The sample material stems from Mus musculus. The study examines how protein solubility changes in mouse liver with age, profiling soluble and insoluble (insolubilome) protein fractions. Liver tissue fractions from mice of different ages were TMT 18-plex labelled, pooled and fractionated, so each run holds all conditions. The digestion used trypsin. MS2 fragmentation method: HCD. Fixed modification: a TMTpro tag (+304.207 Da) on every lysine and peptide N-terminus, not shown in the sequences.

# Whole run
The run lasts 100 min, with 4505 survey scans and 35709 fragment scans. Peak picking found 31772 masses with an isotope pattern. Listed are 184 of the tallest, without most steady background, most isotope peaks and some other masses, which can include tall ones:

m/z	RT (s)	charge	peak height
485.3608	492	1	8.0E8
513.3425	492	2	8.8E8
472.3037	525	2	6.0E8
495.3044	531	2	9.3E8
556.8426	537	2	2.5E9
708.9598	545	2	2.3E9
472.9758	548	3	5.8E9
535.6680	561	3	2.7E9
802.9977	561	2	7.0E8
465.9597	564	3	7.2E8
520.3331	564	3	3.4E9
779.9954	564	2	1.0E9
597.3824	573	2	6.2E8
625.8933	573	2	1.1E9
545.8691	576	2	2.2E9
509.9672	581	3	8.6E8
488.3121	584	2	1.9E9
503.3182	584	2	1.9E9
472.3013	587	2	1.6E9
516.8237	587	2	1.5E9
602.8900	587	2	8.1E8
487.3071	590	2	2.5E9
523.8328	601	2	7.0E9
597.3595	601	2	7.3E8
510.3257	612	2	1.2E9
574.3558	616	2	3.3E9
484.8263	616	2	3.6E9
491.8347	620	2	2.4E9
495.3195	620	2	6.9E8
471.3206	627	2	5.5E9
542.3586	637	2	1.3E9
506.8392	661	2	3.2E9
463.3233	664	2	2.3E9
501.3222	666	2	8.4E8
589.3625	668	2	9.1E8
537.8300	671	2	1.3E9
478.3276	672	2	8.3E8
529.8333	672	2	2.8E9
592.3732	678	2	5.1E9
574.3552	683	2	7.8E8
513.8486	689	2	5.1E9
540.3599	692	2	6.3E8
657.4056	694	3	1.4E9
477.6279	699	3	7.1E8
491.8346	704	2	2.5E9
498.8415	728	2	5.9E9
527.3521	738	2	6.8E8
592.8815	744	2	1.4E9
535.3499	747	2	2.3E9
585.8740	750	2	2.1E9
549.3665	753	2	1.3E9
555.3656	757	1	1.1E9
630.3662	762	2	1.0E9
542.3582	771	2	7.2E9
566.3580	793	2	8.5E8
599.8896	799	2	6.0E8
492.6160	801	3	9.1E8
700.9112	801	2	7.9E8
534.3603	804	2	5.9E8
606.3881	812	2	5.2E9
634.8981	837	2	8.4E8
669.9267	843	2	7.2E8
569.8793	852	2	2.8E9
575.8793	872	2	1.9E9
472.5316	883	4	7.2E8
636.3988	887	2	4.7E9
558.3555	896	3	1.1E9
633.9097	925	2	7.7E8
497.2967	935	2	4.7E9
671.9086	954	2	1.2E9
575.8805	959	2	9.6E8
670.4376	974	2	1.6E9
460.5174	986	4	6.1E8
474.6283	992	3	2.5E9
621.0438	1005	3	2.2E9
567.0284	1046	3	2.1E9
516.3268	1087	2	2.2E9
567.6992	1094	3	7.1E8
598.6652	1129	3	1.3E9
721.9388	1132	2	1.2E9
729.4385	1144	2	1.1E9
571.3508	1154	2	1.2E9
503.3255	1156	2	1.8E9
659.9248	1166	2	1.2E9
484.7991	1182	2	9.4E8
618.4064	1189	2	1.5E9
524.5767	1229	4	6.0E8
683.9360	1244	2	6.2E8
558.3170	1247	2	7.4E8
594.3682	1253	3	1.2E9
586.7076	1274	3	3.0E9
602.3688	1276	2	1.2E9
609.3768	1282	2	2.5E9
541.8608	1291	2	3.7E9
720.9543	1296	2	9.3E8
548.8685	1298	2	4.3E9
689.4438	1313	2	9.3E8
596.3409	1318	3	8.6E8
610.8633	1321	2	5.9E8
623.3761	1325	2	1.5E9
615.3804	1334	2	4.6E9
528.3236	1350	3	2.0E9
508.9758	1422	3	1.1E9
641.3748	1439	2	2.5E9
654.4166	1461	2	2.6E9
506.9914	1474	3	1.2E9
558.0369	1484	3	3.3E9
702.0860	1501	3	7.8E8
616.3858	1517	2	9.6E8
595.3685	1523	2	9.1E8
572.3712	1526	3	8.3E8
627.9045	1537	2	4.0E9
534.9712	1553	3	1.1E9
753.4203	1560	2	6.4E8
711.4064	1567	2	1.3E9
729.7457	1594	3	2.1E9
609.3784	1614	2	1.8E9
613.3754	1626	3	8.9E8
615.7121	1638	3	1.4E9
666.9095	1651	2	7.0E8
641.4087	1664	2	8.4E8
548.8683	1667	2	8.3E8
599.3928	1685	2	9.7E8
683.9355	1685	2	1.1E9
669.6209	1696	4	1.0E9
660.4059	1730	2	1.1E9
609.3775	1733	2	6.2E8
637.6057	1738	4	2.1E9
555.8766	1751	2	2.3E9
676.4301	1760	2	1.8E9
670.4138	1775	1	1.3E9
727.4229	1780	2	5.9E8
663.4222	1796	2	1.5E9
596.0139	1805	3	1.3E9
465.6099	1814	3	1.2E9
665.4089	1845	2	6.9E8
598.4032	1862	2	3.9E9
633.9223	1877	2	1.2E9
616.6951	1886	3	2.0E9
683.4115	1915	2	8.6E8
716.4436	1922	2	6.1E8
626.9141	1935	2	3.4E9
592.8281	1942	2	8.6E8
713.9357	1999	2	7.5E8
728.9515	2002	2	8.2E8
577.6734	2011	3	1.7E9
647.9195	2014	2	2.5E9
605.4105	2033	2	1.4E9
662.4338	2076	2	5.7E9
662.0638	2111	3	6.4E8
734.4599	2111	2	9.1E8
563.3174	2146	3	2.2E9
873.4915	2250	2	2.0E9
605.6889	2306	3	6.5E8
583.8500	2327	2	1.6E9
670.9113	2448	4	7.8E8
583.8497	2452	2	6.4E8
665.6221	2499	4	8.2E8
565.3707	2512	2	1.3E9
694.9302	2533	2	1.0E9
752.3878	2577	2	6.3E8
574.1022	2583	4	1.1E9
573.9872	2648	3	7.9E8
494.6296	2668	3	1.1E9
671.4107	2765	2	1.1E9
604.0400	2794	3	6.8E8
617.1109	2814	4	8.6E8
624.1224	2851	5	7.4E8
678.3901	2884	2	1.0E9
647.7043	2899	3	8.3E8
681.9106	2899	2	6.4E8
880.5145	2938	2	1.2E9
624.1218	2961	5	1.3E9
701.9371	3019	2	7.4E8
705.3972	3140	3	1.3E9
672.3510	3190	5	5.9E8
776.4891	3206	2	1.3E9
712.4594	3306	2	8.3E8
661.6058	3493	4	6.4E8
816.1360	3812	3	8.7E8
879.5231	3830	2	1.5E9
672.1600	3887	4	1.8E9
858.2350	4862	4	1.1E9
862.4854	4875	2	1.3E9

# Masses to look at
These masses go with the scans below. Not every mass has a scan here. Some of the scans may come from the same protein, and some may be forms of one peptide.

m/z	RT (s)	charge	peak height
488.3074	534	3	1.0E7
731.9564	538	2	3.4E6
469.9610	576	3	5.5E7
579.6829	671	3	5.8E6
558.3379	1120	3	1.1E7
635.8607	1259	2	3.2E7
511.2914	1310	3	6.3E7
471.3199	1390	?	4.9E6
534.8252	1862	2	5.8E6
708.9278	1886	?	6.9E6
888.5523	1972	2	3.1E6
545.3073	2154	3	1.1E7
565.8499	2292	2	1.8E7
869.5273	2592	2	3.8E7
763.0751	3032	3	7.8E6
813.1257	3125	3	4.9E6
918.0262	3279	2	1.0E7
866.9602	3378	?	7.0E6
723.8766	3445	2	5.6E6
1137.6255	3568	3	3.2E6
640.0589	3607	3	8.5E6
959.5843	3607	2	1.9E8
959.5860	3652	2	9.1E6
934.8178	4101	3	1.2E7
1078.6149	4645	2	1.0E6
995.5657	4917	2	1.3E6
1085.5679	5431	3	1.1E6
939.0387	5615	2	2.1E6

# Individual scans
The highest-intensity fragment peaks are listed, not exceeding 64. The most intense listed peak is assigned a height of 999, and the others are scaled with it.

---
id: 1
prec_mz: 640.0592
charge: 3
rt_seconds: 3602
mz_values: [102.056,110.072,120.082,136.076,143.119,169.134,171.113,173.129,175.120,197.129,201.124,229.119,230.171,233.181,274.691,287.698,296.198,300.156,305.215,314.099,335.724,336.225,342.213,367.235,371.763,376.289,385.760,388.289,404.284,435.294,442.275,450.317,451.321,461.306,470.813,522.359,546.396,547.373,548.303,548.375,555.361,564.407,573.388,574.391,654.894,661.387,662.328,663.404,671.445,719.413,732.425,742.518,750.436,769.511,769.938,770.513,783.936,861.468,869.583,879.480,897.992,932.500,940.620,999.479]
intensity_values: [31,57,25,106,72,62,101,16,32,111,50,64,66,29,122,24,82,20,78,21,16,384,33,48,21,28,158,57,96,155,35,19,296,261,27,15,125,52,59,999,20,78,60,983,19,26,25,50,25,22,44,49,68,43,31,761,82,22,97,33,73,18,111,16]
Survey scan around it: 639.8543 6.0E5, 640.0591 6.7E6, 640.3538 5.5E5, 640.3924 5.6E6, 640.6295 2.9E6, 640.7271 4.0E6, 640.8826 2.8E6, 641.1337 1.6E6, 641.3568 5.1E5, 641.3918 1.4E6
What each peak is:
451.32 y1 +K
548.38 y2 +P
274.69 y2++
663.40 y3 +D
750.44 y4 +S
879.48 y5 +E
404.28 b1 +V
461.31 b2 +G
574.39 b3 +I
671.45 b4 +P
770.51 b5 +V
869.58 b6 +V
940.62 b7 +A
732.43 y4-H2O
861.47 y5-H2O
376.29 a1
546.40 a3
742.52 a5
143.12 int(GI-CO)
169.13 int(PV-CO)
171.11 int(GI)
197.13 int(PV)
201.12 int(VE-CO)
229.12 int(VE)
296.20 int(PVV)
300.16 int(AVE)
367.24 int(GIPV)
102.06 immonium E
305.22 cleaved tag
Plausible peptides:
1. VGIPVVAVESDPK | 0.99
Source protein: Peroxisomal bifunctional enzyme (Ehhadh, Q9DBM2)

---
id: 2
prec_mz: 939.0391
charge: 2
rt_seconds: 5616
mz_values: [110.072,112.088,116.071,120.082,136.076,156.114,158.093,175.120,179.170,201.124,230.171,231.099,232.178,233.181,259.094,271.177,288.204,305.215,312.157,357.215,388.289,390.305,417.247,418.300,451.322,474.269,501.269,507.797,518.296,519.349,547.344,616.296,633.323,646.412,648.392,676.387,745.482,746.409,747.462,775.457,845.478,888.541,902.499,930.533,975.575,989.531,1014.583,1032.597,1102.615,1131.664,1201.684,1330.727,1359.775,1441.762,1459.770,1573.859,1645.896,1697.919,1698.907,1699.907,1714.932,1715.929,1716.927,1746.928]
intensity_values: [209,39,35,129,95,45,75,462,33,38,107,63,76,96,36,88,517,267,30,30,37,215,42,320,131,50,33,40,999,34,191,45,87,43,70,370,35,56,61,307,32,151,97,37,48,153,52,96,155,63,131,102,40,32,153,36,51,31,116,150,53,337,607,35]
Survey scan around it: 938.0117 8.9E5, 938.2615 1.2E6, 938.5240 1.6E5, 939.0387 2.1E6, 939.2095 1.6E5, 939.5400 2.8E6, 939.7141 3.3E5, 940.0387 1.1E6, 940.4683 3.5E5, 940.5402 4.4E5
What each peak is:
175.12 y1 +R
288.20 y2 +L
417.25 y3 +E
518.30 y4 +T
633.32 y5 +D
746.41 y6 +L
845.48 y7 +V
902.50 y8 +G
989.53 y9 +S
1102.62 y10 +L
1201.68 y11 +V
1330.73 y12 +E
1459.77 y13 +E
418.30 b1 +I
547.34 b2 +E
676.39 b3 +E
775.46 b4 +V
888.54 b5 +L
975.58 b6 +S
1032.60 b7 +G
1131.66 b8 +V
1359.78 b10 +LD
158.09 y1-NH3
271.18 y2-NH3
501.27 y4-NH3
616.30 y5-NH3
1441.76 y13-H2O
1014.58 b7-H2O
390.31 a1
519.35 a2
648.39 a3
747.46 a4
201.12 int(LS)
231.10 int(TE)
259.09 int(EE)
357.22 int(VLSG)
112.09 immonium R-NH3
305.22 cleaved tag
Plausible peptides:
1. IEEVLSGVLDTELR | 0.99
Source protein: Protein SON (Son, Q9QX47)

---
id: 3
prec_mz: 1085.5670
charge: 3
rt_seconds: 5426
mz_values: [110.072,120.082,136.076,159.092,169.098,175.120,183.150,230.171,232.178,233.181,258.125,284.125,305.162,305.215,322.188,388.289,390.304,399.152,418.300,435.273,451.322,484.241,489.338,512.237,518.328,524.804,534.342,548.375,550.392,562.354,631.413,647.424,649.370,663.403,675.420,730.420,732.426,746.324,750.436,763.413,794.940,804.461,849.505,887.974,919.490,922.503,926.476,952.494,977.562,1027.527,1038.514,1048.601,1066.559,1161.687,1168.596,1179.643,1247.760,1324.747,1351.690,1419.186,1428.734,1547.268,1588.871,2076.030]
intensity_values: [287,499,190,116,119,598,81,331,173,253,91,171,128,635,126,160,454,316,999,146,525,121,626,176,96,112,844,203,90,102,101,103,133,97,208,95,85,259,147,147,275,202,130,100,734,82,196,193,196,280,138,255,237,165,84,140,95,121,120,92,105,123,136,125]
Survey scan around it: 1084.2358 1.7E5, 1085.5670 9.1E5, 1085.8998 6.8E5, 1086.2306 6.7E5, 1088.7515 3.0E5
What each peak is:
175.12 y1 +R
322.19 y2 +F
435.27 y3 +L
534.34 y4 +V
649.37 y5 +D
763.41 y6 +N
926.48 y7 +Y
1027.53 y8 +T
730.42 y9++ +K
1588.87 y10 +E
794.94 y10++
887.97 y12++ +AD
952.49 y13++ +E
2076.03 y15 +GD
1038.51 y15++
1168.60 y17++ +FL
1419.19 y21++
418.30 b1 +I
489.34 b2 +A
675.42 b3 +W
804.46 b4 +E
919.49 b5 +D
1066.56 b6 +F
1179.64 b7 +L
1351.69 b9 +GD
305.16 y2-NH3
390.30 a1
647.42 a3
258.13 int(AW)
562.35 int(EK)
663.40 int(EKT)
120.08 immonium F
136.08 immonium Y
159.09 immonium W
305.22 cleaved tag
Plausible peptides:
1. IAWEDFLGDEADEKTYNDVLFR | 0.99
Source protein: Claudin domain-containing protein 1 (Cldnd1, Q9CQX5)

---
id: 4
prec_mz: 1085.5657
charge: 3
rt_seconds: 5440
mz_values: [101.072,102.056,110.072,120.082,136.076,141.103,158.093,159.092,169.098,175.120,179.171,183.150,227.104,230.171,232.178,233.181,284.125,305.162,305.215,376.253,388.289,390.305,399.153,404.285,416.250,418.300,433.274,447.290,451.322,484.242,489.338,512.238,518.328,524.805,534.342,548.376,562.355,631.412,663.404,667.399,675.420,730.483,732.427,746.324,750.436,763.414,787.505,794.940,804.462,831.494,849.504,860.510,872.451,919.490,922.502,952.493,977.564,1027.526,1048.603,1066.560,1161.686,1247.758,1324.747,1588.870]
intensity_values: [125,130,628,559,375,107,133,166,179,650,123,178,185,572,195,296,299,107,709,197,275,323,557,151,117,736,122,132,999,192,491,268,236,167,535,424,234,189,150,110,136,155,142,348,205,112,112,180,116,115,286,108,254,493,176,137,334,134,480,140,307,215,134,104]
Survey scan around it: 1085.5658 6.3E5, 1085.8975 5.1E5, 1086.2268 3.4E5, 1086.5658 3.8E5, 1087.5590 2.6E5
Same precursor as scan 3 and at about the same time. The peaks in common include that scan's b6, y1, y4, y6, y8, y10, y10++ and y13++.
What each peak is:
175.12 y1 +R
534.34 y4 +VLF
763.41 y6 +ND
1027.53 y8 +TY
1588.87 y10 +EK
794.94 y10++
952.49 y13++ +EAD
418.30 b1 +I
489.34 b2 +A
675.42 b3 +W
804.46 b4 +E
919.49 b5 +D
1066.56 b6 +F
158.09 y1-NH3
305.16 y2-NH3
390.31 a1
663.40 int(EKT)
102.06 immonium E
120.08 immonium F
136.08 immonium Y
159.09 immonium W
305.22 cleaved tag
Plausible peptides:
1. IAWEDFLGDEADEKTYNDVLFR | 0.99
Source protein: Claudin domain-containing protein 1 (Cldnd1, Q9CQX5)

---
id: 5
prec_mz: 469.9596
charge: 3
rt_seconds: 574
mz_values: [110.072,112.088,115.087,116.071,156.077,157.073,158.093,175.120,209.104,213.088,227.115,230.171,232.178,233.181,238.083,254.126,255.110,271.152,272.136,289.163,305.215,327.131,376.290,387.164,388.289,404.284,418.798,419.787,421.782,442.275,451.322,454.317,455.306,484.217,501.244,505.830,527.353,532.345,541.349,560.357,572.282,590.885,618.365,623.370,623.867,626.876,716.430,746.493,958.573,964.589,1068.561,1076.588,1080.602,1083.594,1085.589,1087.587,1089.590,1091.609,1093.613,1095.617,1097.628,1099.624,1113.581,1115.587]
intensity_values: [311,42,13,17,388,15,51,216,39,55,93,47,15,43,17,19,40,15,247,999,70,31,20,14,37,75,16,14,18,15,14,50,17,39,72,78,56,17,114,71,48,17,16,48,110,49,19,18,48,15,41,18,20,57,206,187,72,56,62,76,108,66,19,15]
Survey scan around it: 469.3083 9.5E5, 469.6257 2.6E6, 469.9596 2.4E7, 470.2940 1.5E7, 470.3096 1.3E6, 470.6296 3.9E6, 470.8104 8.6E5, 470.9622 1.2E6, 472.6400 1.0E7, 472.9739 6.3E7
What each peak is:
175.12 y1 +R
289.16 y2 +N
501.24 y4 +PD
572.28 y5 +A
404.28 b1 +V
418.80 b2++ +K
454.32 b3++ +A
560.36 b5++ +PD
158.09 y1-NH3
271.15 y2-H2O
272.14 y2-NH3
387.16 y3-NH3
484.22 y4-NH3
376.29 a1
327.13 int(PDN)
716.43 int(KAPD)
112.09 immonium R-NH3
305.22 cleaved tag
Plausible peptides:
1. VKAPDNR | 0.98
Source protein: Dolichyl-diphosphooligosaccharide--protein glycosyltransferase subunit STT3B (Stt3b, Q3TDQ1)

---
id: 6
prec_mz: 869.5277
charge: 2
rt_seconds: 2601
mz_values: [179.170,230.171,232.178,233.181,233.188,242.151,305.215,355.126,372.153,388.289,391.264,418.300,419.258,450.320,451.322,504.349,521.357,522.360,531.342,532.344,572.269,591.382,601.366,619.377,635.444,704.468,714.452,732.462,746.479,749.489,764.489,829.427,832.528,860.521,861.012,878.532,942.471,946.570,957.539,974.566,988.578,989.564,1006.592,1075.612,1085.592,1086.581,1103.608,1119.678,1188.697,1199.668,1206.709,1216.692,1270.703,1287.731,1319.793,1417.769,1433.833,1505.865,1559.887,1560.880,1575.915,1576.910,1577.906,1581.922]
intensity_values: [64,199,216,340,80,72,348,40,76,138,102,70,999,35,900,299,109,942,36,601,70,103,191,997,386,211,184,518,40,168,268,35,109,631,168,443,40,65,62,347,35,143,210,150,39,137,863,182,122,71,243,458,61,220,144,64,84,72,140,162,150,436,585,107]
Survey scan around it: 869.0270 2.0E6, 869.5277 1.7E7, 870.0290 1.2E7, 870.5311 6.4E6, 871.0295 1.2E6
What each peak is:
451.32 y1 +K
522.36 y2 +A
635.44 y3 +I
764.49 y4 +E
878.53 y5 +N
1006.59 y6 +Q
1119.68 y7 +L
1206.71 y8 +S
1319.79 y9 +L
419.26 b1 +N
532.34 b2 +L
619.38 b3 +S
732.46 b4 +L
860.52 b5 +Q
974.57 b6 +N
1103.61 b7 +E
1216.69 b8 +I
1287.73 b9 +A
746.48 y4-H2O
988.58 y6-H2O
989.56 y6-NH3
1188.70 y8-H2O
601.37 b3-H2O
714.45 b4-H2O
957.54 b6-NH3
1085.59 b7-H2O
1086.58 b7-NH3
1199.67 b8-NH3
1270.70 b9-NH3
391.26 a1
504.35 a2
591.38 a3
704.47 a4
832.53 a5
946.57 a6
1075.61 a7
861.01 parent-NH3++
242.15 int(LQ)
372.15 int(QNE)
305.22 cleaved tag
Plausible peptides:
1. NLSLQNEIAK | 0.99
Source protein: Plakophilin-2 (Pkp2, Q9CQ73)

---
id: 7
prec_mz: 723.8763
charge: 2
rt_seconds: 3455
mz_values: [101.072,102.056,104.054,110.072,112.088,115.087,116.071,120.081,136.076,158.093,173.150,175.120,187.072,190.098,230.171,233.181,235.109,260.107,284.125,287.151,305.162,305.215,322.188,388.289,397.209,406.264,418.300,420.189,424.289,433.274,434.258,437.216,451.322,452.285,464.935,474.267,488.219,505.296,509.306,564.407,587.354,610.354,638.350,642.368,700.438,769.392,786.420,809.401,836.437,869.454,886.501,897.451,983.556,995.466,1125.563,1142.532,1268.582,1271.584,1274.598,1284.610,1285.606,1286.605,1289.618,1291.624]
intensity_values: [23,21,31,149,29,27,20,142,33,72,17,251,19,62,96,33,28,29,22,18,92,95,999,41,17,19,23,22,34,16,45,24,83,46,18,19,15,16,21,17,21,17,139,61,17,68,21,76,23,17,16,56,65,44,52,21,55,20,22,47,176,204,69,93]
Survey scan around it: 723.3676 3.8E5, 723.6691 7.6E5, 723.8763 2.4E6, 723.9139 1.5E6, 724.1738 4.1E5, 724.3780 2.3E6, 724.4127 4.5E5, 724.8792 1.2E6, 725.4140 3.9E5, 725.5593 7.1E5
What each peak is:
175.12 y1 +R
322.19 y2 +F
437.22 y3 +D
809.40 y6 +MQL
995.47 y8 +GE
452.29 b1 +F
509.31 b2 +G
638.35 b3 +E
769.39 b4 +M
897.45 b5 +Q
1125.56 b7 +LD
158.09 y1-NH3
305.16 y2-NH3
420.19 y3-NH3
424.29 a1
610.35 a3
869.45 a5
187.07 int(GE)
260.11 int(MQ)
488.22 int(MQLD)
101.07 immonium Q
102.06 immonium E
104.05 immonium M
112.09 immonium R-NH3
120.08 immonium F
305.22 cleaved tag
Plausible peptides:
1. FGEMQLDFR | 0.99
Source protein: Dolichyl-diphosphooligosaccharide--protein glycosyltransferase subunit STT3B (Stt3b, Q3TDQ1)

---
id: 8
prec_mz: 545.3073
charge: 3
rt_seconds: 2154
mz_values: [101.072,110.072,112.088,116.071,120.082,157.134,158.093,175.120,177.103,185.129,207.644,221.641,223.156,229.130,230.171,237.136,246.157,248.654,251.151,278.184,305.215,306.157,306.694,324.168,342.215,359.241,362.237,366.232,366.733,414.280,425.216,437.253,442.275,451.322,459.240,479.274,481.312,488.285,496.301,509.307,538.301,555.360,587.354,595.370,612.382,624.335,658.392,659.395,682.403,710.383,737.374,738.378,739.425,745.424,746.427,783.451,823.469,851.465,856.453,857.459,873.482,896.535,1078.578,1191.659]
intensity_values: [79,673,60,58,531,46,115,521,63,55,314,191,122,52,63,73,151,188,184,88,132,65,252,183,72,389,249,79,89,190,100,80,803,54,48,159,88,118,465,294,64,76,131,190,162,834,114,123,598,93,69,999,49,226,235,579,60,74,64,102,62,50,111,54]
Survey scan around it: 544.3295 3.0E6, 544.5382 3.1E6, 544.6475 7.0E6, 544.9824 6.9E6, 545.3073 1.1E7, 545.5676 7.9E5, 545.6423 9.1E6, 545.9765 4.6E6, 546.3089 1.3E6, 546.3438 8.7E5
What each peak is:
175.12 y1 +R
246.16 y2 +A
359.24 y3 +L
496.30 y4 +H
248.65 y4++
595.37 y5 +V
682.40 y6 +S
783.45 y7 +T
896.54 y8 +L
362.24 b1 +G
509.31 b2 +F
624.34 b3 +D
738.38 b4 +N
851.47 b5 +L
158.09 y1-NH3
229.13 y2-NH3
342.22 y3-NH3
479.27 y4-NH3
481.31 a2
710.38 a4
823.47 a5
157.13 int(LA-CO)
185.13 int(LA)
223.16 int(HL-CO)
237.14 int(VH)
251.15 int(HL)
306.16 int(SVH-H2O)
324.17 int(SVH)
425.22 int(TSVH)
437.25 int(SVHL)
110.07 immonium H
112.09 immonium R-NH3
120.08 immonium F
305.22 cleaved tag
Plausible peptides:
1. GFDNLTSVHLAR | 0.99
Source protein: STE20-related kinase adapter protein beta (Stradb, Q8K4T3)
Looks chimeric with: HLGFQSAVEALR [z=3] - y4 488.29, b2 555.36, y5 587.35, b3 612.38, y6 658.39, y7 745.42, y8 873.48

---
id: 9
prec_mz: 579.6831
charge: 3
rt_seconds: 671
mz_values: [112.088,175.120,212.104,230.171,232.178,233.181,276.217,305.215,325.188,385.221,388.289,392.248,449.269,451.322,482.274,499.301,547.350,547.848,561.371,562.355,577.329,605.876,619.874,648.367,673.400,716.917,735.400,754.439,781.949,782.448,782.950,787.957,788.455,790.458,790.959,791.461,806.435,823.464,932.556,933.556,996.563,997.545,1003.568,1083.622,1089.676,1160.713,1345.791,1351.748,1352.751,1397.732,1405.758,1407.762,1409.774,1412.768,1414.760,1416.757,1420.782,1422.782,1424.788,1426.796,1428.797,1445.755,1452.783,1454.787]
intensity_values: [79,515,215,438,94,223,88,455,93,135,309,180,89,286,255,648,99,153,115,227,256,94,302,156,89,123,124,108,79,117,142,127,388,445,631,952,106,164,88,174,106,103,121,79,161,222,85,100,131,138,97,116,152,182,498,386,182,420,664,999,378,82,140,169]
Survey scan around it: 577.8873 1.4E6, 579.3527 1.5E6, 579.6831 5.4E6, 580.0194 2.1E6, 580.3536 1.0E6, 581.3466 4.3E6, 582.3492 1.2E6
What each peak is:
175.12 y1 +R
499.30 y4 +PNL
1089.68 y7 +SAK
1160.71 y8 +A
1345.79 y10 +GQ
673.40 y10++
392.25 b1 +S
449.27 b2 +G
577.33 b3 +Q
648.37 b4 +A
735.40 b5 +S
806.44 b6 +A
619.87 b7++ +K
385.22 y3-NH3
482.27 y4-NH3
325.19 int(PNL)
112.09 immonium R-NH3
305.22 cleaved tag
Plausible peptides:
1. SGQASAKPNLR | 0.99
Source protein: Peroxisomal bifunctional enzyme (Ehhadh, Q9DBM2)

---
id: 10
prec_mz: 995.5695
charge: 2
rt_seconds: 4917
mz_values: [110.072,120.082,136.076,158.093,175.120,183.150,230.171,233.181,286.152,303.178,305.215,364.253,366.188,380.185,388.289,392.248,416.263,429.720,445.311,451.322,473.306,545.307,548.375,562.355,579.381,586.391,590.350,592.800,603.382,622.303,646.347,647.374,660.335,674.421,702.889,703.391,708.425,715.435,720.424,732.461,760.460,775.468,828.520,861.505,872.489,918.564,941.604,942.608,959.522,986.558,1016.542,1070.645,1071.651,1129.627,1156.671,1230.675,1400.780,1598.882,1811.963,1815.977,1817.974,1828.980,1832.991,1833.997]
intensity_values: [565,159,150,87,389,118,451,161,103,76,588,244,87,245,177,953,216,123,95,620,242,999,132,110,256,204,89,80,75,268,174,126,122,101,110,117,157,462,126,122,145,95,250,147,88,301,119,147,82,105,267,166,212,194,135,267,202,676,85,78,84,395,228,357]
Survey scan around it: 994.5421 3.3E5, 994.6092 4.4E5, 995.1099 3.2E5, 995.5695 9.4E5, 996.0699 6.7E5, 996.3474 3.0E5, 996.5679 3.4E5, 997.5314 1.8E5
What each peak is:
175.12 y1 +R
303.18 y2 +Q
416.26 y3 +I
545.31 y4 +E
660.34 y5 +D
872.49 y7 +LV
959.52 y8 +S
1016.54 y9 +G
1129.63 y10 +L
1230.68 y11 +T
1400.78 y13 +GL
1598.88 y15 +PT
392.25 b1 +S
590.35 b3 +PT
647.37 b4 +G
760.46 b5 +L
861.51 b6 +T
158.09 y1-NH3
286.15 y2-NH3
364.25 a1
562.36 a3
732.46 a5
986.56 parent-H2O++
305.22 cleaved tag
Plausible peptides:
1. SPTGLTLGSLVDEIQR | 0.99
Source protein: Peroxisomal bifunctional enzyme (Ehhadh, Q9DBM2)

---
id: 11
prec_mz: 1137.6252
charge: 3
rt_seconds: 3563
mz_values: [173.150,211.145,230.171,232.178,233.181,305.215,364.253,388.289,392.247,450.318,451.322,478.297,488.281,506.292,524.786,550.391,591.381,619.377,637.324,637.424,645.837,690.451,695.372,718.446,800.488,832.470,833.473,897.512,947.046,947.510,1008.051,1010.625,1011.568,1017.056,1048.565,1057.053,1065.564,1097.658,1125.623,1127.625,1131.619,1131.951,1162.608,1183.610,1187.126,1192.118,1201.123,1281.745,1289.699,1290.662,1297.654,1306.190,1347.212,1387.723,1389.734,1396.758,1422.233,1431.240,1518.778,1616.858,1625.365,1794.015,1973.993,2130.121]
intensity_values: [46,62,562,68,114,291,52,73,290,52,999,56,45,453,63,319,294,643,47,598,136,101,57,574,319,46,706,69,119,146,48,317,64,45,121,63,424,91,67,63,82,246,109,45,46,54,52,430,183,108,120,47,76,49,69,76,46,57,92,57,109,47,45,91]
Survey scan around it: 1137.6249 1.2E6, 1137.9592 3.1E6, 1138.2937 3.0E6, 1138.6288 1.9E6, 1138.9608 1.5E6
What each peak is:
451.32 y1 +K
550.39 y2 +V
637.42 y3 +S
800.49 y4 +Y
1010.63 y6 +PL
1097.66 y7 +S
1281.75 y9 +PS
1396.76 y10 +D
1794.02 y13 +LQR
897.51 y13++
947.05 y14++ +V
1011.57 y15++ +E
1289.70 y20++
1347.21 y21++ +D
392.25 b1 +S
506.29 b2 +N
619.38 b3 +L
718.45 b4 +V
833.47 b5 +D
947.51 b6 +N
1048.57 b7 +T
1162.61 b8 +N
1290.66 b9 +Q
1389.73 b10 +V
1518.78 b11 +E
1008.05 b15++
2130.12 b16 +D
1065.56 b16++
1201.12 b19++ +PSS
1306.19 b21++ +PL
1387.72 b22++ +Y
1431.24 b23++ +S
488.28 b2-H2O
1057.05 b16-NH3++
1192.12 b19-H2O++
1422.23 b23-H2O++
364.25 a1
478.30 a2
591.38 a3
690.45 a4
1131.62 parent-H2O+++
1131.95 parent-NH3+++
211.15 int(PL)
305.22 cleaved tag
Plausible peptides:
1. SNLVDNTNQVEVLQRDPSSPLYSVK | 0.99
Source protein: ATP-dependent RNA helicase DDX19A (Ddx19a, Q61655)

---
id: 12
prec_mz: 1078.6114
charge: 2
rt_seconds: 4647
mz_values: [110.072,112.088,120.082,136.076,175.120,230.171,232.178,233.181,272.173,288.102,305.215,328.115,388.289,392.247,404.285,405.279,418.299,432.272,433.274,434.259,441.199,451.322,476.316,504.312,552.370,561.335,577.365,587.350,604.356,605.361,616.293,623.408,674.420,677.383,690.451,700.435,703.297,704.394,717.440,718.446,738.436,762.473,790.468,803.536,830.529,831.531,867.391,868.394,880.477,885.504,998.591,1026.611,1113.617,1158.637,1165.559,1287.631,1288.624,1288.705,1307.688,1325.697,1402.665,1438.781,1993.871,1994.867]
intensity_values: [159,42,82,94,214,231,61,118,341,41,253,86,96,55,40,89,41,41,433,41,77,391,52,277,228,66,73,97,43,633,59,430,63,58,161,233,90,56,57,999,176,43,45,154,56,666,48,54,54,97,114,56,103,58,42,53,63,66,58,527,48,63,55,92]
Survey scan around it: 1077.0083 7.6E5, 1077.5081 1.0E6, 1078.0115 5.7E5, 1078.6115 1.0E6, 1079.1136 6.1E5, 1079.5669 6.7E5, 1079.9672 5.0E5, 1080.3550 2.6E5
What each peak is:
451.32 y1 +K
552.37 y2 +T
623.41 y3 +A
738.44 y4 +D
885.50 y5 +F
998.59 y6 +L
1113.62 y7 +D
1325.70 y9 +PD
1438.78 y10 +I
433.27 b1 +Q
504.31 b2 +A
605.36 b3 +T
718.45 b4 +L
831.53 b5 +I
1158.64 b8 +PDD
1307.69 y9-H2O
587.35 b3-H2O
700.44 b4-H2O
405.28 a1
476.32 a2
577.37 a3
690.45 a4
803.54 a5
328.12 int(PDD)
441.20 int(IPDD)
703.30 int(PDDLFD)
120.08 immonium F
305.22 cleaved tag
Plausible peptides:
1. QATLIPDDLFDATK | 0.99
Source protein: Leucine-rich repeat-containing protein 40 (Lrrc40, Q9CRC8)

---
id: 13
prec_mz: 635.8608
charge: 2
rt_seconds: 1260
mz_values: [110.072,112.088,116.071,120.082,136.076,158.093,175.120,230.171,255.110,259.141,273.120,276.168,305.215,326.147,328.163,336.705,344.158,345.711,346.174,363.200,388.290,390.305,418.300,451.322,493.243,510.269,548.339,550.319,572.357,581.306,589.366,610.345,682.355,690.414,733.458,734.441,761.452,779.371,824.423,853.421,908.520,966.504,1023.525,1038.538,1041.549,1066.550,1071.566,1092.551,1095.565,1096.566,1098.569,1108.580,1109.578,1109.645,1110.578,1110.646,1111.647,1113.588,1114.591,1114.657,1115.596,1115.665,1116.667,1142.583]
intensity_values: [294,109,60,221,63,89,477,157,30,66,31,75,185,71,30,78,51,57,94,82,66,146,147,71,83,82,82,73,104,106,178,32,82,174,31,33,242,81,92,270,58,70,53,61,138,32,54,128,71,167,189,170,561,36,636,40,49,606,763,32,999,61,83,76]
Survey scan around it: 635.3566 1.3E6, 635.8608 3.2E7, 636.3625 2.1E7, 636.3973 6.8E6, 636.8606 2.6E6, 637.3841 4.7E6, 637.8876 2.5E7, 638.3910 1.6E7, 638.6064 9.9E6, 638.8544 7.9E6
What each peak is:
175.12 y1 +R
276.17 y2 +T
363.20 y3 +S
510.27 y4 +F
581.31 y5 +A
682.36 y6 +T
853.42 y8 +GN
418.30 b1 +I
589.37 b3 +GN
690.41 b4 +T
761.45 b5 +A
908.52 b6 +F
158.09 y1-NH3
259.14 y2-NH3
346.17 y3-NH3
493.24 y4-NH3
779.37 y7-NH3
390.31 a1
733.46 a5
255.11 int(GNT-H2O)
273.12 int(GNT)
344.16 int(GNTA)
112.09 immonium R-NH3
120.08 immonium F
305.22 cleaved tag
Plausible peptides:
1. IGNTAFSTR | 0.99
Source protein: Peptide-N(4)-(N-acetyl-beta-glucosaminyl)asparagine amidase (Ngly1, Q9JI78)

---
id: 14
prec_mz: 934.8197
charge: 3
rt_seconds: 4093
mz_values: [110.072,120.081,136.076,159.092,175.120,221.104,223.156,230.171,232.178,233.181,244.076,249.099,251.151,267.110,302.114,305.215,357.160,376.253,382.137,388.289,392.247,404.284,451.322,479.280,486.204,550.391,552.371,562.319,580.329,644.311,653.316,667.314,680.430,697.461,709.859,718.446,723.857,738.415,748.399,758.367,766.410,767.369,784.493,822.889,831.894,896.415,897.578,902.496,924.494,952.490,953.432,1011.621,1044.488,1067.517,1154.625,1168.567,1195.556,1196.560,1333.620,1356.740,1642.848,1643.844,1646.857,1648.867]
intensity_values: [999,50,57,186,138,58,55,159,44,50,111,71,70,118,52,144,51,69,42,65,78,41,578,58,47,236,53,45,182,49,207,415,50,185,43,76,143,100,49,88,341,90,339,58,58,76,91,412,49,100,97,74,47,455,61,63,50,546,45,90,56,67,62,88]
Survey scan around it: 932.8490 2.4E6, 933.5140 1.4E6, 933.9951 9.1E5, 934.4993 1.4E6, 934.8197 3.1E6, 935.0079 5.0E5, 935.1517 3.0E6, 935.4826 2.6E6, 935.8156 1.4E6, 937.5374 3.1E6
What each peak is:
451.32 y1 +K
550.39 y2 +V
697.46 y3 +F
784.49 y4 +S
897.58 y5 +L
1011.62 y6 +N
1356.74 y9 +SEE
392.25 b1 +S
479.28 b2 +S
580.33 b3 +T
766.41 b4 +W
952.49 b5 +W
1067.52 b6 +D
1196.56 b7 +E
1333.62 b8 +H
667.31 b8++
723.86 b9++ +L
767.37 b10++ +S
831.89 b11++ +E
896.42 b12++ +E
953.43 b13++ +N
680.43 y3-NH3
562.32 b3-H2O
748.40 b4-H2O
758.37 b10-H2O++
822.89 b11-H2O++
1044.49 b15-H2O++
738.42 a4
924.49 a5
1168.57 a7
223.16 int(HL-CO)
249.10 int(EH-H2O)
251.15 int(HL)
267.11 int(EH)
302.11 int(WD)
382.14 int(DEH)
110.07 immonium H
120.08 immonium F
159.09 immonium W
305.22 cleaved tag
Plausible peptides:
1. SSTWWDEHLSEENLSFVK | 0.99
Source protein: Large ribosomal subunit protein uL3m (Mrpl3, Q99N95)

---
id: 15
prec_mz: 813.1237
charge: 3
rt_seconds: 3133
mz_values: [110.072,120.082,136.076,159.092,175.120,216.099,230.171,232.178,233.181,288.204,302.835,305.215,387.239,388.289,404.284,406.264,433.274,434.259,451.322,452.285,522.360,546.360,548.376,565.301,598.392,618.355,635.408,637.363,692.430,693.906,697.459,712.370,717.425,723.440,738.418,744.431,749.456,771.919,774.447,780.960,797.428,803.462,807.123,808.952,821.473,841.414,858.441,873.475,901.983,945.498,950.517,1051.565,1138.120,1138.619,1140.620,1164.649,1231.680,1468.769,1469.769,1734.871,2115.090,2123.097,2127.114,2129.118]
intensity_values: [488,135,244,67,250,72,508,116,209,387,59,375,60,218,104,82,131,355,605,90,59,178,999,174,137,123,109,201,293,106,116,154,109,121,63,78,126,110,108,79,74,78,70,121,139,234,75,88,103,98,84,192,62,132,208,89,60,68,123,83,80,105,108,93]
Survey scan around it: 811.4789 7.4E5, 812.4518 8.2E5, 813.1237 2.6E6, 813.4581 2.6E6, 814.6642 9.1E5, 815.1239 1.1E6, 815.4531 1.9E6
What each peak is:
451.32 y1 +K
548.38 y2 +P
635.41 y3 +S
692.43 y4 +G
821.47 y5 +E
950.52 y6 +E
1051.57 y7 +T
1164.65 y8 +L
434.26 b1 +E
565.30 b2 +M
712.37 b3 +F
841.41 b4 +E
637.36 b5++ +K
693.91 b6++ +L
744.43 b7++ +T
808.95 b8++ +E
873.48 b9++ +E
901.98 b10++ +G
945.50 b11++ +S
803.46 y5-H2O
406.26 a1
807.12 parent-H2O+++
120.08 immonium F
305.22 cleaved tag
Plausible peptides:
1. EMFEKLTEEGSPK | 0.99
Source protein: Protein sel-1 homolog 1 (Sel1l, Q9Z2G6)

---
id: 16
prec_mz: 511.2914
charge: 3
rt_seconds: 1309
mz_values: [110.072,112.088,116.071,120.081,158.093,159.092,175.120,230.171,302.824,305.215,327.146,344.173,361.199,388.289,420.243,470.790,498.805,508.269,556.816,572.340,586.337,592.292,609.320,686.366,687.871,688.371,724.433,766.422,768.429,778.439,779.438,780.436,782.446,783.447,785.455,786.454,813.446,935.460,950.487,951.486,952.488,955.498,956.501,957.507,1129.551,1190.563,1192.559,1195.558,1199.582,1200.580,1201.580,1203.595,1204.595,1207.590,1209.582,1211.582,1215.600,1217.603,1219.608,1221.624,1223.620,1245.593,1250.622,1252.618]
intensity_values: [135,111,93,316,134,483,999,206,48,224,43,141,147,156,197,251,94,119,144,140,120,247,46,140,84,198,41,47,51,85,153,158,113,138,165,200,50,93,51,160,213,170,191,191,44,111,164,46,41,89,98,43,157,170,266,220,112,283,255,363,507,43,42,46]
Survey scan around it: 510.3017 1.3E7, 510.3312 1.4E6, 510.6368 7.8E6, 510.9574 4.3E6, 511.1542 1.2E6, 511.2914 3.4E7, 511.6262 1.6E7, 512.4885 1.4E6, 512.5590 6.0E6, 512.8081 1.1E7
What each peak is:
175.12 y1 +R
361.20 y2 +W
508.27 y3 +F
470.79 y4++ +K
556.82 y6++ +GD
420.24 b1 +D
592.29 b3 +GD
586.34 b5++ +KF
158.09 y1-NH3
344.17 y2-NH3
112.09 immonium R-NH3
120.08 immonium F
159.09 immonium W
305.22 cleaved tag
Plausible peptides:
1. DGDKFWR | 0.99
Source protein: U6 snRNA-associated Sm-like protein LSm4 (Lsm4, Q9QXA5)

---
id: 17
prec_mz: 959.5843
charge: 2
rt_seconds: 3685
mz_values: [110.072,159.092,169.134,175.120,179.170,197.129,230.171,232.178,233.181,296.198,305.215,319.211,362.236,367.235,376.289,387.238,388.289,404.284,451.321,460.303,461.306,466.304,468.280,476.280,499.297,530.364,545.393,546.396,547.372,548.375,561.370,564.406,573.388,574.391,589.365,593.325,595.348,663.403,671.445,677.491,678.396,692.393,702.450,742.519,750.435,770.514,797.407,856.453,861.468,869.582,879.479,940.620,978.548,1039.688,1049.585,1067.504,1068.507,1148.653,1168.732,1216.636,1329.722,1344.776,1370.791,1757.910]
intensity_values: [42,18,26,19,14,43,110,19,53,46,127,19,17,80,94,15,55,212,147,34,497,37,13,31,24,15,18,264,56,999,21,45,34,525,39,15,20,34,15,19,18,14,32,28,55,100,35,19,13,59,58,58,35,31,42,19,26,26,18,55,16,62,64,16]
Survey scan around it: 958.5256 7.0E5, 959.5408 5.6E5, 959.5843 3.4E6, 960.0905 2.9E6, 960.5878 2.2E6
Same neutral mass as scan 1, at another charge. Recurring here: that scan's b5, b6, b7, y1, y2, y3, y4 and y5.
What each peak is:
451.32 y1 +K
548.38 y2 +P
663.40 y3 +D
750.44 y4 +S
879.48 y5 +E
978.55 y6 +V
1049.59 y7 +A
1148.65 y8 +V
1344.78 y10 +PV
404.28 b1 +V
461.31 b2 +G
574.39 b3 +I
671.45 b4 +P
770.51 b5 +V
869.58 b6 +V
940.62 b7 +A
1039.69 b8 +V
1168.73 b9 +E
1370.79 b11 +SD
530.36 y2-H2O
861.47 y5-H2O
376.29 a1
546.40 a3
742.52 a5
169.13 int(PV-CO)
197.13 int(PV)
296.20 int(PVV)
367.24 int(GIPV)
466.30 int(PVVAV)
595.35 int(PVVAVE)
305.22 cleaved tag
Plausible peptides:
1. VGIPVVAVESDPK | 0.99
Source protein: Peroxisomal bifunctional enzyme (Ehhadh, Q9DBM2)

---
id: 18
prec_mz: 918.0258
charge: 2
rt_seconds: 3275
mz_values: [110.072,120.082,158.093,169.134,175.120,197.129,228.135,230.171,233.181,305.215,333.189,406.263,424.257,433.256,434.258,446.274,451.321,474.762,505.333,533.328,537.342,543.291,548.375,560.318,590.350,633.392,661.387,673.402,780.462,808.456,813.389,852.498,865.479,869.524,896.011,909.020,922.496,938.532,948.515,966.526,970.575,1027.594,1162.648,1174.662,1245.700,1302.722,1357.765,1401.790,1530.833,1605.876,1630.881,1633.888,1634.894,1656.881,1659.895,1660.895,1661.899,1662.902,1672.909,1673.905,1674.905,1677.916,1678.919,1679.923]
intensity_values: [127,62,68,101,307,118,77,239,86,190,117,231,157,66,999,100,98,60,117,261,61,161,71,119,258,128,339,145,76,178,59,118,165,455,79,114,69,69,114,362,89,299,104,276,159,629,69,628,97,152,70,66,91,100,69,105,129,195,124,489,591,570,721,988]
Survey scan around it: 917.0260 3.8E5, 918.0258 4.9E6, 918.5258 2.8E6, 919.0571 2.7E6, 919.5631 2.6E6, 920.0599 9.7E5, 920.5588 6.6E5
What each peak is:
175.12 y1 +R
333.19 y3 +GT
446.27 y4 +L
560.32 y5 +N
673.40 y6 +I
869.52 y8 +PV
970.58 y9 +T
1027.59 y10 +G
1174.66 y11 +F
1245.70 y12 +A
1302.72 y13 +G
1401.79 y14 +V
434.26 b1 +E
533.33 b2 +V
590.35 b3 +G
661.39 b4 +A
808.46 b5 +F
865.48 b6 +G
966.53 b7 +T
1162.65 b9 +PV
158.09 y1-NH3
543.29 y5-NH3
852.50 y8-NH3
948.52 b7-H2O
406.26 a1
505.33 a2
633.39 a4
780.46 a5
938.53 a7
909.02 parent-H2O++
169.13 int(PV-CO)
197.13 int(PV)
228.14 int(IN)
424.26 int(PVIN)
537.34 int(PVINL)
120.08 immonium F
305.22 cleaved tag
Plausible peptides:
1. EVGAFGTPVINLGTR | 0.99
Source protein: Bifunctional UDP-N-acetylglucosamine 2-epimerase/N-acetylmannosamine kinase (Gne, Q91WG8)

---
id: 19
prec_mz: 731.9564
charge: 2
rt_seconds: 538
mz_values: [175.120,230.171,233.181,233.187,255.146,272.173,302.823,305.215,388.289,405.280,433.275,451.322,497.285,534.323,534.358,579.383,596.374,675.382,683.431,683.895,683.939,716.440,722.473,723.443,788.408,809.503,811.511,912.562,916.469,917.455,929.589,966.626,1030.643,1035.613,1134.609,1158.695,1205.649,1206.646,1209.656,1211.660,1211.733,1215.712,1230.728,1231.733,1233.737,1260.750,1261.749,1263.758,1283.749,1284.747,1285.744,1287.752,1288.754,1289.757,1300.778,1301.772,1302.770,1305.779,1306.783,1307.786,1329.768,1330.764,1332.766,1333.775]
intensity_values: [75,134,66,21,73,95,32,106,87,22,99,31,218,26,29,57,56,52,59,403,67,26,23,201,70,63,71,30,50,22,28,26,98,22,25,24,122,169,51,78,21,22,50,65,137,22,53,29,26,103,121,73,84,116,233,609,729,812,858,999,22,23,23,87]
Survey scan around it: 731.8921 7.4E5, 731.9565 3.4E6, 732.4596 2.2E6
What each peak is:
175.12 y1 +R
272.17 y2 +P
497.29 y4 +PQ
929.59 y5 +K
1030.64 y6 +T
433.28 b1 +Q
534.32 b2 +T
966.63 b3 +K
596.37 b5++ +PQ
255.15 y2-NH3
912.56 y5-NH3
405.28 a1
723.44 parent-NH3++
305.22 cleaved tag
Plausible peptides:
1. QTKPQPR | 0.90
Source protein: Calmodulin-binding transcription activator 1 (Camta1, A2A891) (or a close relative)

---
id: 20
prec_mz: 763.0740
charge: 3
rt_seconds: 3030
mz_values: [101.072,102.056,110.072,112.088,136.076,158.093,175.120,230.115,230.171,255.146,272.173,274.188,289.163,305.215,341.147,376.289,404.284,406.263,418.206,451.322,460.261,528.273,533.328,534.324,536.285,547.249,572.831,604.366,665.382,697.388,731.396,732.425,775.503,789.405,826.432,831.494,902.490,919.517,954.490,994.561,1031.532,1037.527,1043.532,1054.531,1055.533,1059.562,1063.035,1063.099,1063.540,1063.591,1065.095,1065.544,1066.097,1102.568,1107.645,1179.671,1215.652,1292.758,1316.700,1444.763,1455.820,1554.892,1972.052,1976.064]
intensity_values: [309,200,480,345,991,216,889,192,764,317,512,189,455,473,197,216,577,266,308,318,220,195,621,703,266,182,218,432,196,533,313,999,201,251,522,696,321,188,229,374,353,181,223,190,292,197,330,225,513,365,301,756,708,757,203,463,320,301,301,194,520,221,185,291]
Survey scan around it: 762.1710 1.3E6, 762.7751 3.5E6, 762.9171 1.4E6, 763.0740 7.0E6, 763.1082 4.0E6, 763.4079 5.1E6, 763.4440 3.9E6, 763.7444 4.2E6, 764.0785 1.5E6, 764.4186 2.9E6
What each peak is:
175.12 y1 +R
272.17 y2 +P
536.29 y4 +YT
919.52 y7 +LNR
460.26 y7++
731.40 y12++
406.26 b1 +T
534.32 b2 +Q
697.39 b3 +Y
826.43 b4 +E
954.49 b5 +Q
1055.53 b6 +T
158.09 y1-NH3
255.15 y2-NH3
789.41 y6-NH3
902.49 y7-NH3
1031.53 y8-NH3
1102.57 y9-NH3
1215.65 y10-NH3
1316.70 y11-NH3
1444.76 y12-NH3
1037.53 b6-H2O
101.07 immonium Q
102.06 immonium E
112.09 immonium R-NH3
136.08 immonium Y
305.22 cleaved tag
Plausible peptides:
1. TQYEQTLAELNRYTPR | 0.99
Source protein: Protein kinase C and casein kinase II substrate protein 3 (Pacsin3, Q99JB8)
Looks chimeric with: VEAQVYILSKEEGGR [z=3] - y3 289.16, y4 418.21, b2 533.33, y5 547.25, b3 604.37, b4 732.43, b5 831.49, b6 994.56, b7 1107.65, y8 1179.67, y9 1292.76, y10 1455.82, y11 1554.89

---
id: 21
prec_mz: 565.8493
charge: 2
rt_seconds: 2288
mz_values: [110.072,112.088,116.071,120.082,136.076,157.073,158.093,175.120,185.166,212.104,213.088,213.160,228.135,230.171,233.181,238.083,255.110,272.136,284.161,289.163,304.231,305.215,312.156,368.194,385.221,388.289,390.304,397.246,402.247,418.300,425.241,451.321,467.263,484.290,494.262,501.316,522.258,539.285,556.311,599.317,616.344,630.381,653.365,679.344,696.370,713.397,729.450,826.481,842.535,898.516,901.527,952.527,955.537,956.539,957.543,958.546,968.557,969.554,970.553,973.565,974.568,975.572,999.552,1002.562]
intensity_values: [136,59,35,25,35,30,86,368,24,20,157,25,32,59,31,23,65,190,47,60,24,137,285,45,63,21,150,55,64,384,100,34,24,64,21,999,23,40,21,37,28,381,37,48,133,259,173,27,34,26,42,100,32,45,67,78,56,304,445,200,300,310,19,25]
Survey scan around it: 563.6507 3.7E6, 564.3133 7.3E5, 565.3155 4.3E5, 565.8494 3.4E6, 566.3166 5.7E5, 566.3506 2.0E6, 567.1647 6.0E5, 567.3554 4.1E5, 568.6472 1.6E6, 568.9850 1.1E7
What each peak is:
175.12 y1 +R
289.16 y2 +N
402.25 y3 +L
501.32 y4 +V
616.34 y5 +D
713.40 y6 +P
418.30 b1 +L
630.38 b3 +PD
729.45 b4 +V
842.54 b5 +L
158.09 y1-NH3
272.14 y2-NH3
385.22 y3-NH3
484.29 y4-NH3
599.32 y5-NH3
696.37 y6-NH3
390.30 a1
185.17 int(VL-CO)
213.09 int(PD)
213.16 int(VL)
228.14 int(LN)
312.16 int(PDV)
425.24 int(PDVL)
539.29 int(PDVLN)
112.09 immonium R-NH3
305.22 cleaved tag
Plausible peptides:
1. LPDVLNR | 0.99
Source protein: Bifunctional UDP-N-acetylglucosamine 2-epimerase/N-acetylmannosamine kinase (Gne, Q91WG8)

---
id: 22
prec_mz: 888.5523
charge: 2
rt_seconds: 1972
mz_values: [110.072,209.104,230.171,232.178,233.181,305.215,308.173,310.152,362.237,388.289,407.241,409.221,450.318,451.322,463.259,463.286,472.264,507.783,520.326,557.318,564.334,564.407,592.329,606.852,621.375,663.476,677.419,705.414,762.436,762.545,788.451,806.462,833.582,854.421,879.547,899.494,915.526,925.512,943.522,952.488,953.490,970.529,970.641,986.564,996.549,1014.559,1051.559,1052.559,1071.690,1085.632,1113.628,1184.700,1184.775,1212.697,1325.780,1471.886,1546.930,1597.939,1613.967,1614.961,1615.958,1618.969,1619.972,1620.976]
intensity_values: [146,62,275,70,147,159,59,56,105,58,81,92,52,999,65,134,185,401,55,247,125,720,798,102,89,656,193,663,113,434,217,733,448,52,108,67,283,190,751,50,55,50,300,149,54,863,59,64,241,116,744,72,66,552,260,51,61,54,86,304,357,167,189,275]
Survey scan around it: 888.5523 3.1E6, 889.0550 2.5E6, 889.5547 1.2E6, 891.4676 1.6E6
What each peak is:
451.32 y1 +K
564.41 y2 +I
663.48 y3 +V
762.55 y4 +V
833.58 y5 +A
970.64 y6 +H
1071.69 y7 +T
1184.78 y8 +I
362.24 b1 +G
463.29 b2 +T
592.33 b3 +E
705.41 b4 +I
806.46 b5 +T
943.52 b6 +H
472.26 b6++
1014.56 b7 +A
507.78 b7++
1113.63 b8 +V
557.32 b8++
1212.70 b9 +V
606.85 b9++
1325.78 b10 +I
788.45 b5-H2O
925.51 b6-H2O
463.26 b6-H2O++
996.55 b7-H2O
564.33 a3
677.42 a4
915.53 a6
986.56 a7
1085.63 a8
1184.70 a9
879.55 parent-H2O++
209.10 int(HA)
308.17 int(HAV)
310.15 int(THA)
407.24 int(HAVV)
409.22 int(THAV)
110.07 immonium H
305.22 cleaved tag
Plausible peptides:
1. GTEITHAVVIK | 0.99
Source protein: Eukaryotic translation initiation factor 3 subunit C (Eif3c, Q8R1B4)

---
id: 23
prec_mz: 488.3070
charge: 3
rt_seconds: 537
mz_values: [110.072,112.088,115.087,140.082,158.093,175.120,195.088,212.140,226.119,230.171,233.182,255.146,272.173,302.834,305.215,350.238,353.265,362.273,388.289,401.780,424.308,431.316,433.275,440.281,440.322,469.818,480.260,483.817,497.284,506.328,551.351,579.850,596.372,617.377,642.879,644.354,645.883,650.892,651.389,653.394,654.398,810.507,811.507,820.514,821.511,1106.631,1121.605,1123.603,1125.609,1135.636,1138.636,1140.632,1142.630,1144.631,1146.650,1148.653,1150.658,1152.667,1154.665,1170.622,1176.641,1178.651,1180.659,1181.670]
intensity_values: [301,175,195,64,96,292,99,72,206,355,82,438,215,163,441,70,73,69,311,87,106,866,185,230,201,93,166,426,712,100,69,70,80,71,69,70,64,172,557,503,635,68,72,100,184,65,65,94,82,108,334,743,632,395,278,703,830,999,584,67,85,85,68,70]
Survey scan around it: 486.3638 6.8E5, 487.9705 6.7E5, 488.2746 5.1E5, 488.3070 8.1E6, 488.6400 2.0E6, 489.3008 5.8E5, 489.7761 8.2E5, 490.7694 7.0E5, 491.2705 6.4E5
Same neutral mass as scan 19, in a different charge state and at about the same time. The peaks in common include scan 19's b1, b5++, y1, y2 and y4.
What each peak is:
175.12 y1 +R
272.17 y2 +P
497.28 y4 +PQ
433.28 b1 +Q
483.82 b3++ +TK
596.37 b5++ +PQ
158.09 y1-NH3
255.15 y2-NH3
480.26 y4-NH3
506.33 a2
112.09 immonium R-NH3
305.22 cleaved tag
Plausible peptides:
1. QTKPQPR | 0.98
Source protein: Calmodulin-binding transcription activator 1 (Camta1, A2A891) (or a close relative)

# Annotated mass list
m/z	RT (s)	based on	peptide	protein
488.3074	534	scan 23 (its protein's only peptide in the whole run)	QTKPQPR	Camta1 (or a close relative) (rests on one peptide)
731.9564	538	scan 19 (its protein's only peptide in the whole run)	QTKPQPR	Camta1 (or a close relative) (rests on one peptide)
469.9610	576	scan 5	VKAPDNR	Stt3b
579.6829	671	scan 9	SGQASAKPNLR	Ehhadh
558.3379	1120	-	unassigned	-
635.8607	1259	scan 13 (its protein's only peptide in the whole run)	IGNTAFSTR	Ngly1 (rests on one peptide)
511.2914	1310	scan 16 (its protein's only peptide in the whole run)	DGDKFWR	Lsm4 (rests on one peptide)
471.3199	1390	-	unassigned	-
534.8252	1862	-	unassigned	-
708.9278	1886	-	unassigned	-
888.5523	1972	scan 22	GTEITHAVVIK	Eif3c
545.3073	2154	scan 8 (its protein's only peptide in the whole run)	GFDNLTSVHLAR	Stradb (rests on one peptide)
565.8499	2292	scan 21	LPDVLNR	Gne
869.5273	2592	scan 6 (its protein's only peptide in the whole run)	NLSLQNEIAK	Pkp2 (rests on one peptide)
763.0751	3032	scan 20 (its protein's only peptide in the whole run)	TQYEQTLAELNRYTPR	Pacsin3 (rests on one peptide)
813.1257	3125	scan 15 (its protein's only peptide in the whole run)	EMFEKLTEEGSPK	Sel1l (rests on one peptide)
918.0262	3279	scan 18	EVGAFGTPVINLGTR	Gne
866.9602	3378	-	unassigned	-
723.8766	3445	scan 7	FGEMQLDFR	Stt3b
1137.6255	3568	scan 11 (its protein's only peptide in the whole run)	SNLVDNTNQVEVLQRDPSSPLYSVK	Ddx19a (rests on one peptide)
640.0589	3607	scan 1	VGIPVVAVESDPK	Ehhadh
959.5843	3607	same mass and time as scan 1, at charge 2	VGIPVVAVESDPK	Ehhadh
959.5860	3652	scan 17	VGIPVVAVESDPK	Ehhadh
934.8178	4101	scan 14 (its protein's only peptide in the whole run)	SSTWWDEHLSEENLSFVK	Mrpl3 (rests on one peptide)
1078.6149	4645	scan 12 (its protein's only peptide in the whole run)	QATLIPDDLFDATK	Lrrc40 (rests on one peptide)
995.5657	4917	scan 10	SPTGLTLGSLVDEIQR	Ehhadh
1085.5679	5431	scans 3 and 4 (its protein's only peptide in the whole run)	IAWEDFLGDEADEKTYNDVLFR	Cldnd1 (rests on one peptide)
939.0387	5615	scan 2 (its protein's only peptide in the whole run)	IEEVLSGVLDTELR	Son (rests on one peptide)

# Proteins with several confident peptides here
- Scans 1, 9, 10 and 17: 3 peptides of Peroxisomal bifunctional enzyme (Ehhadh, Q9DBM2). These scans cover residues 68-83, 317-329 and 349-359 of its 718 residues.
- Scans 5 and 7: 2 peptides of Dolichyl-diphosphooligosaccharide--protein glycosyltransferase subunit STT3B (Stt3b, Q3TDQ1). These scans cover residues 722-730 and 769-775 of its 823 residues.
- Scans 18 and 21: 2 peptides of Bifunctional UDP-N-acetylglucosamine 2-epimerase/N-acetylmannosamine kinase (Gne, Q91WG8). These scans cover residues 95-101 and 307-321 of its 722 residues.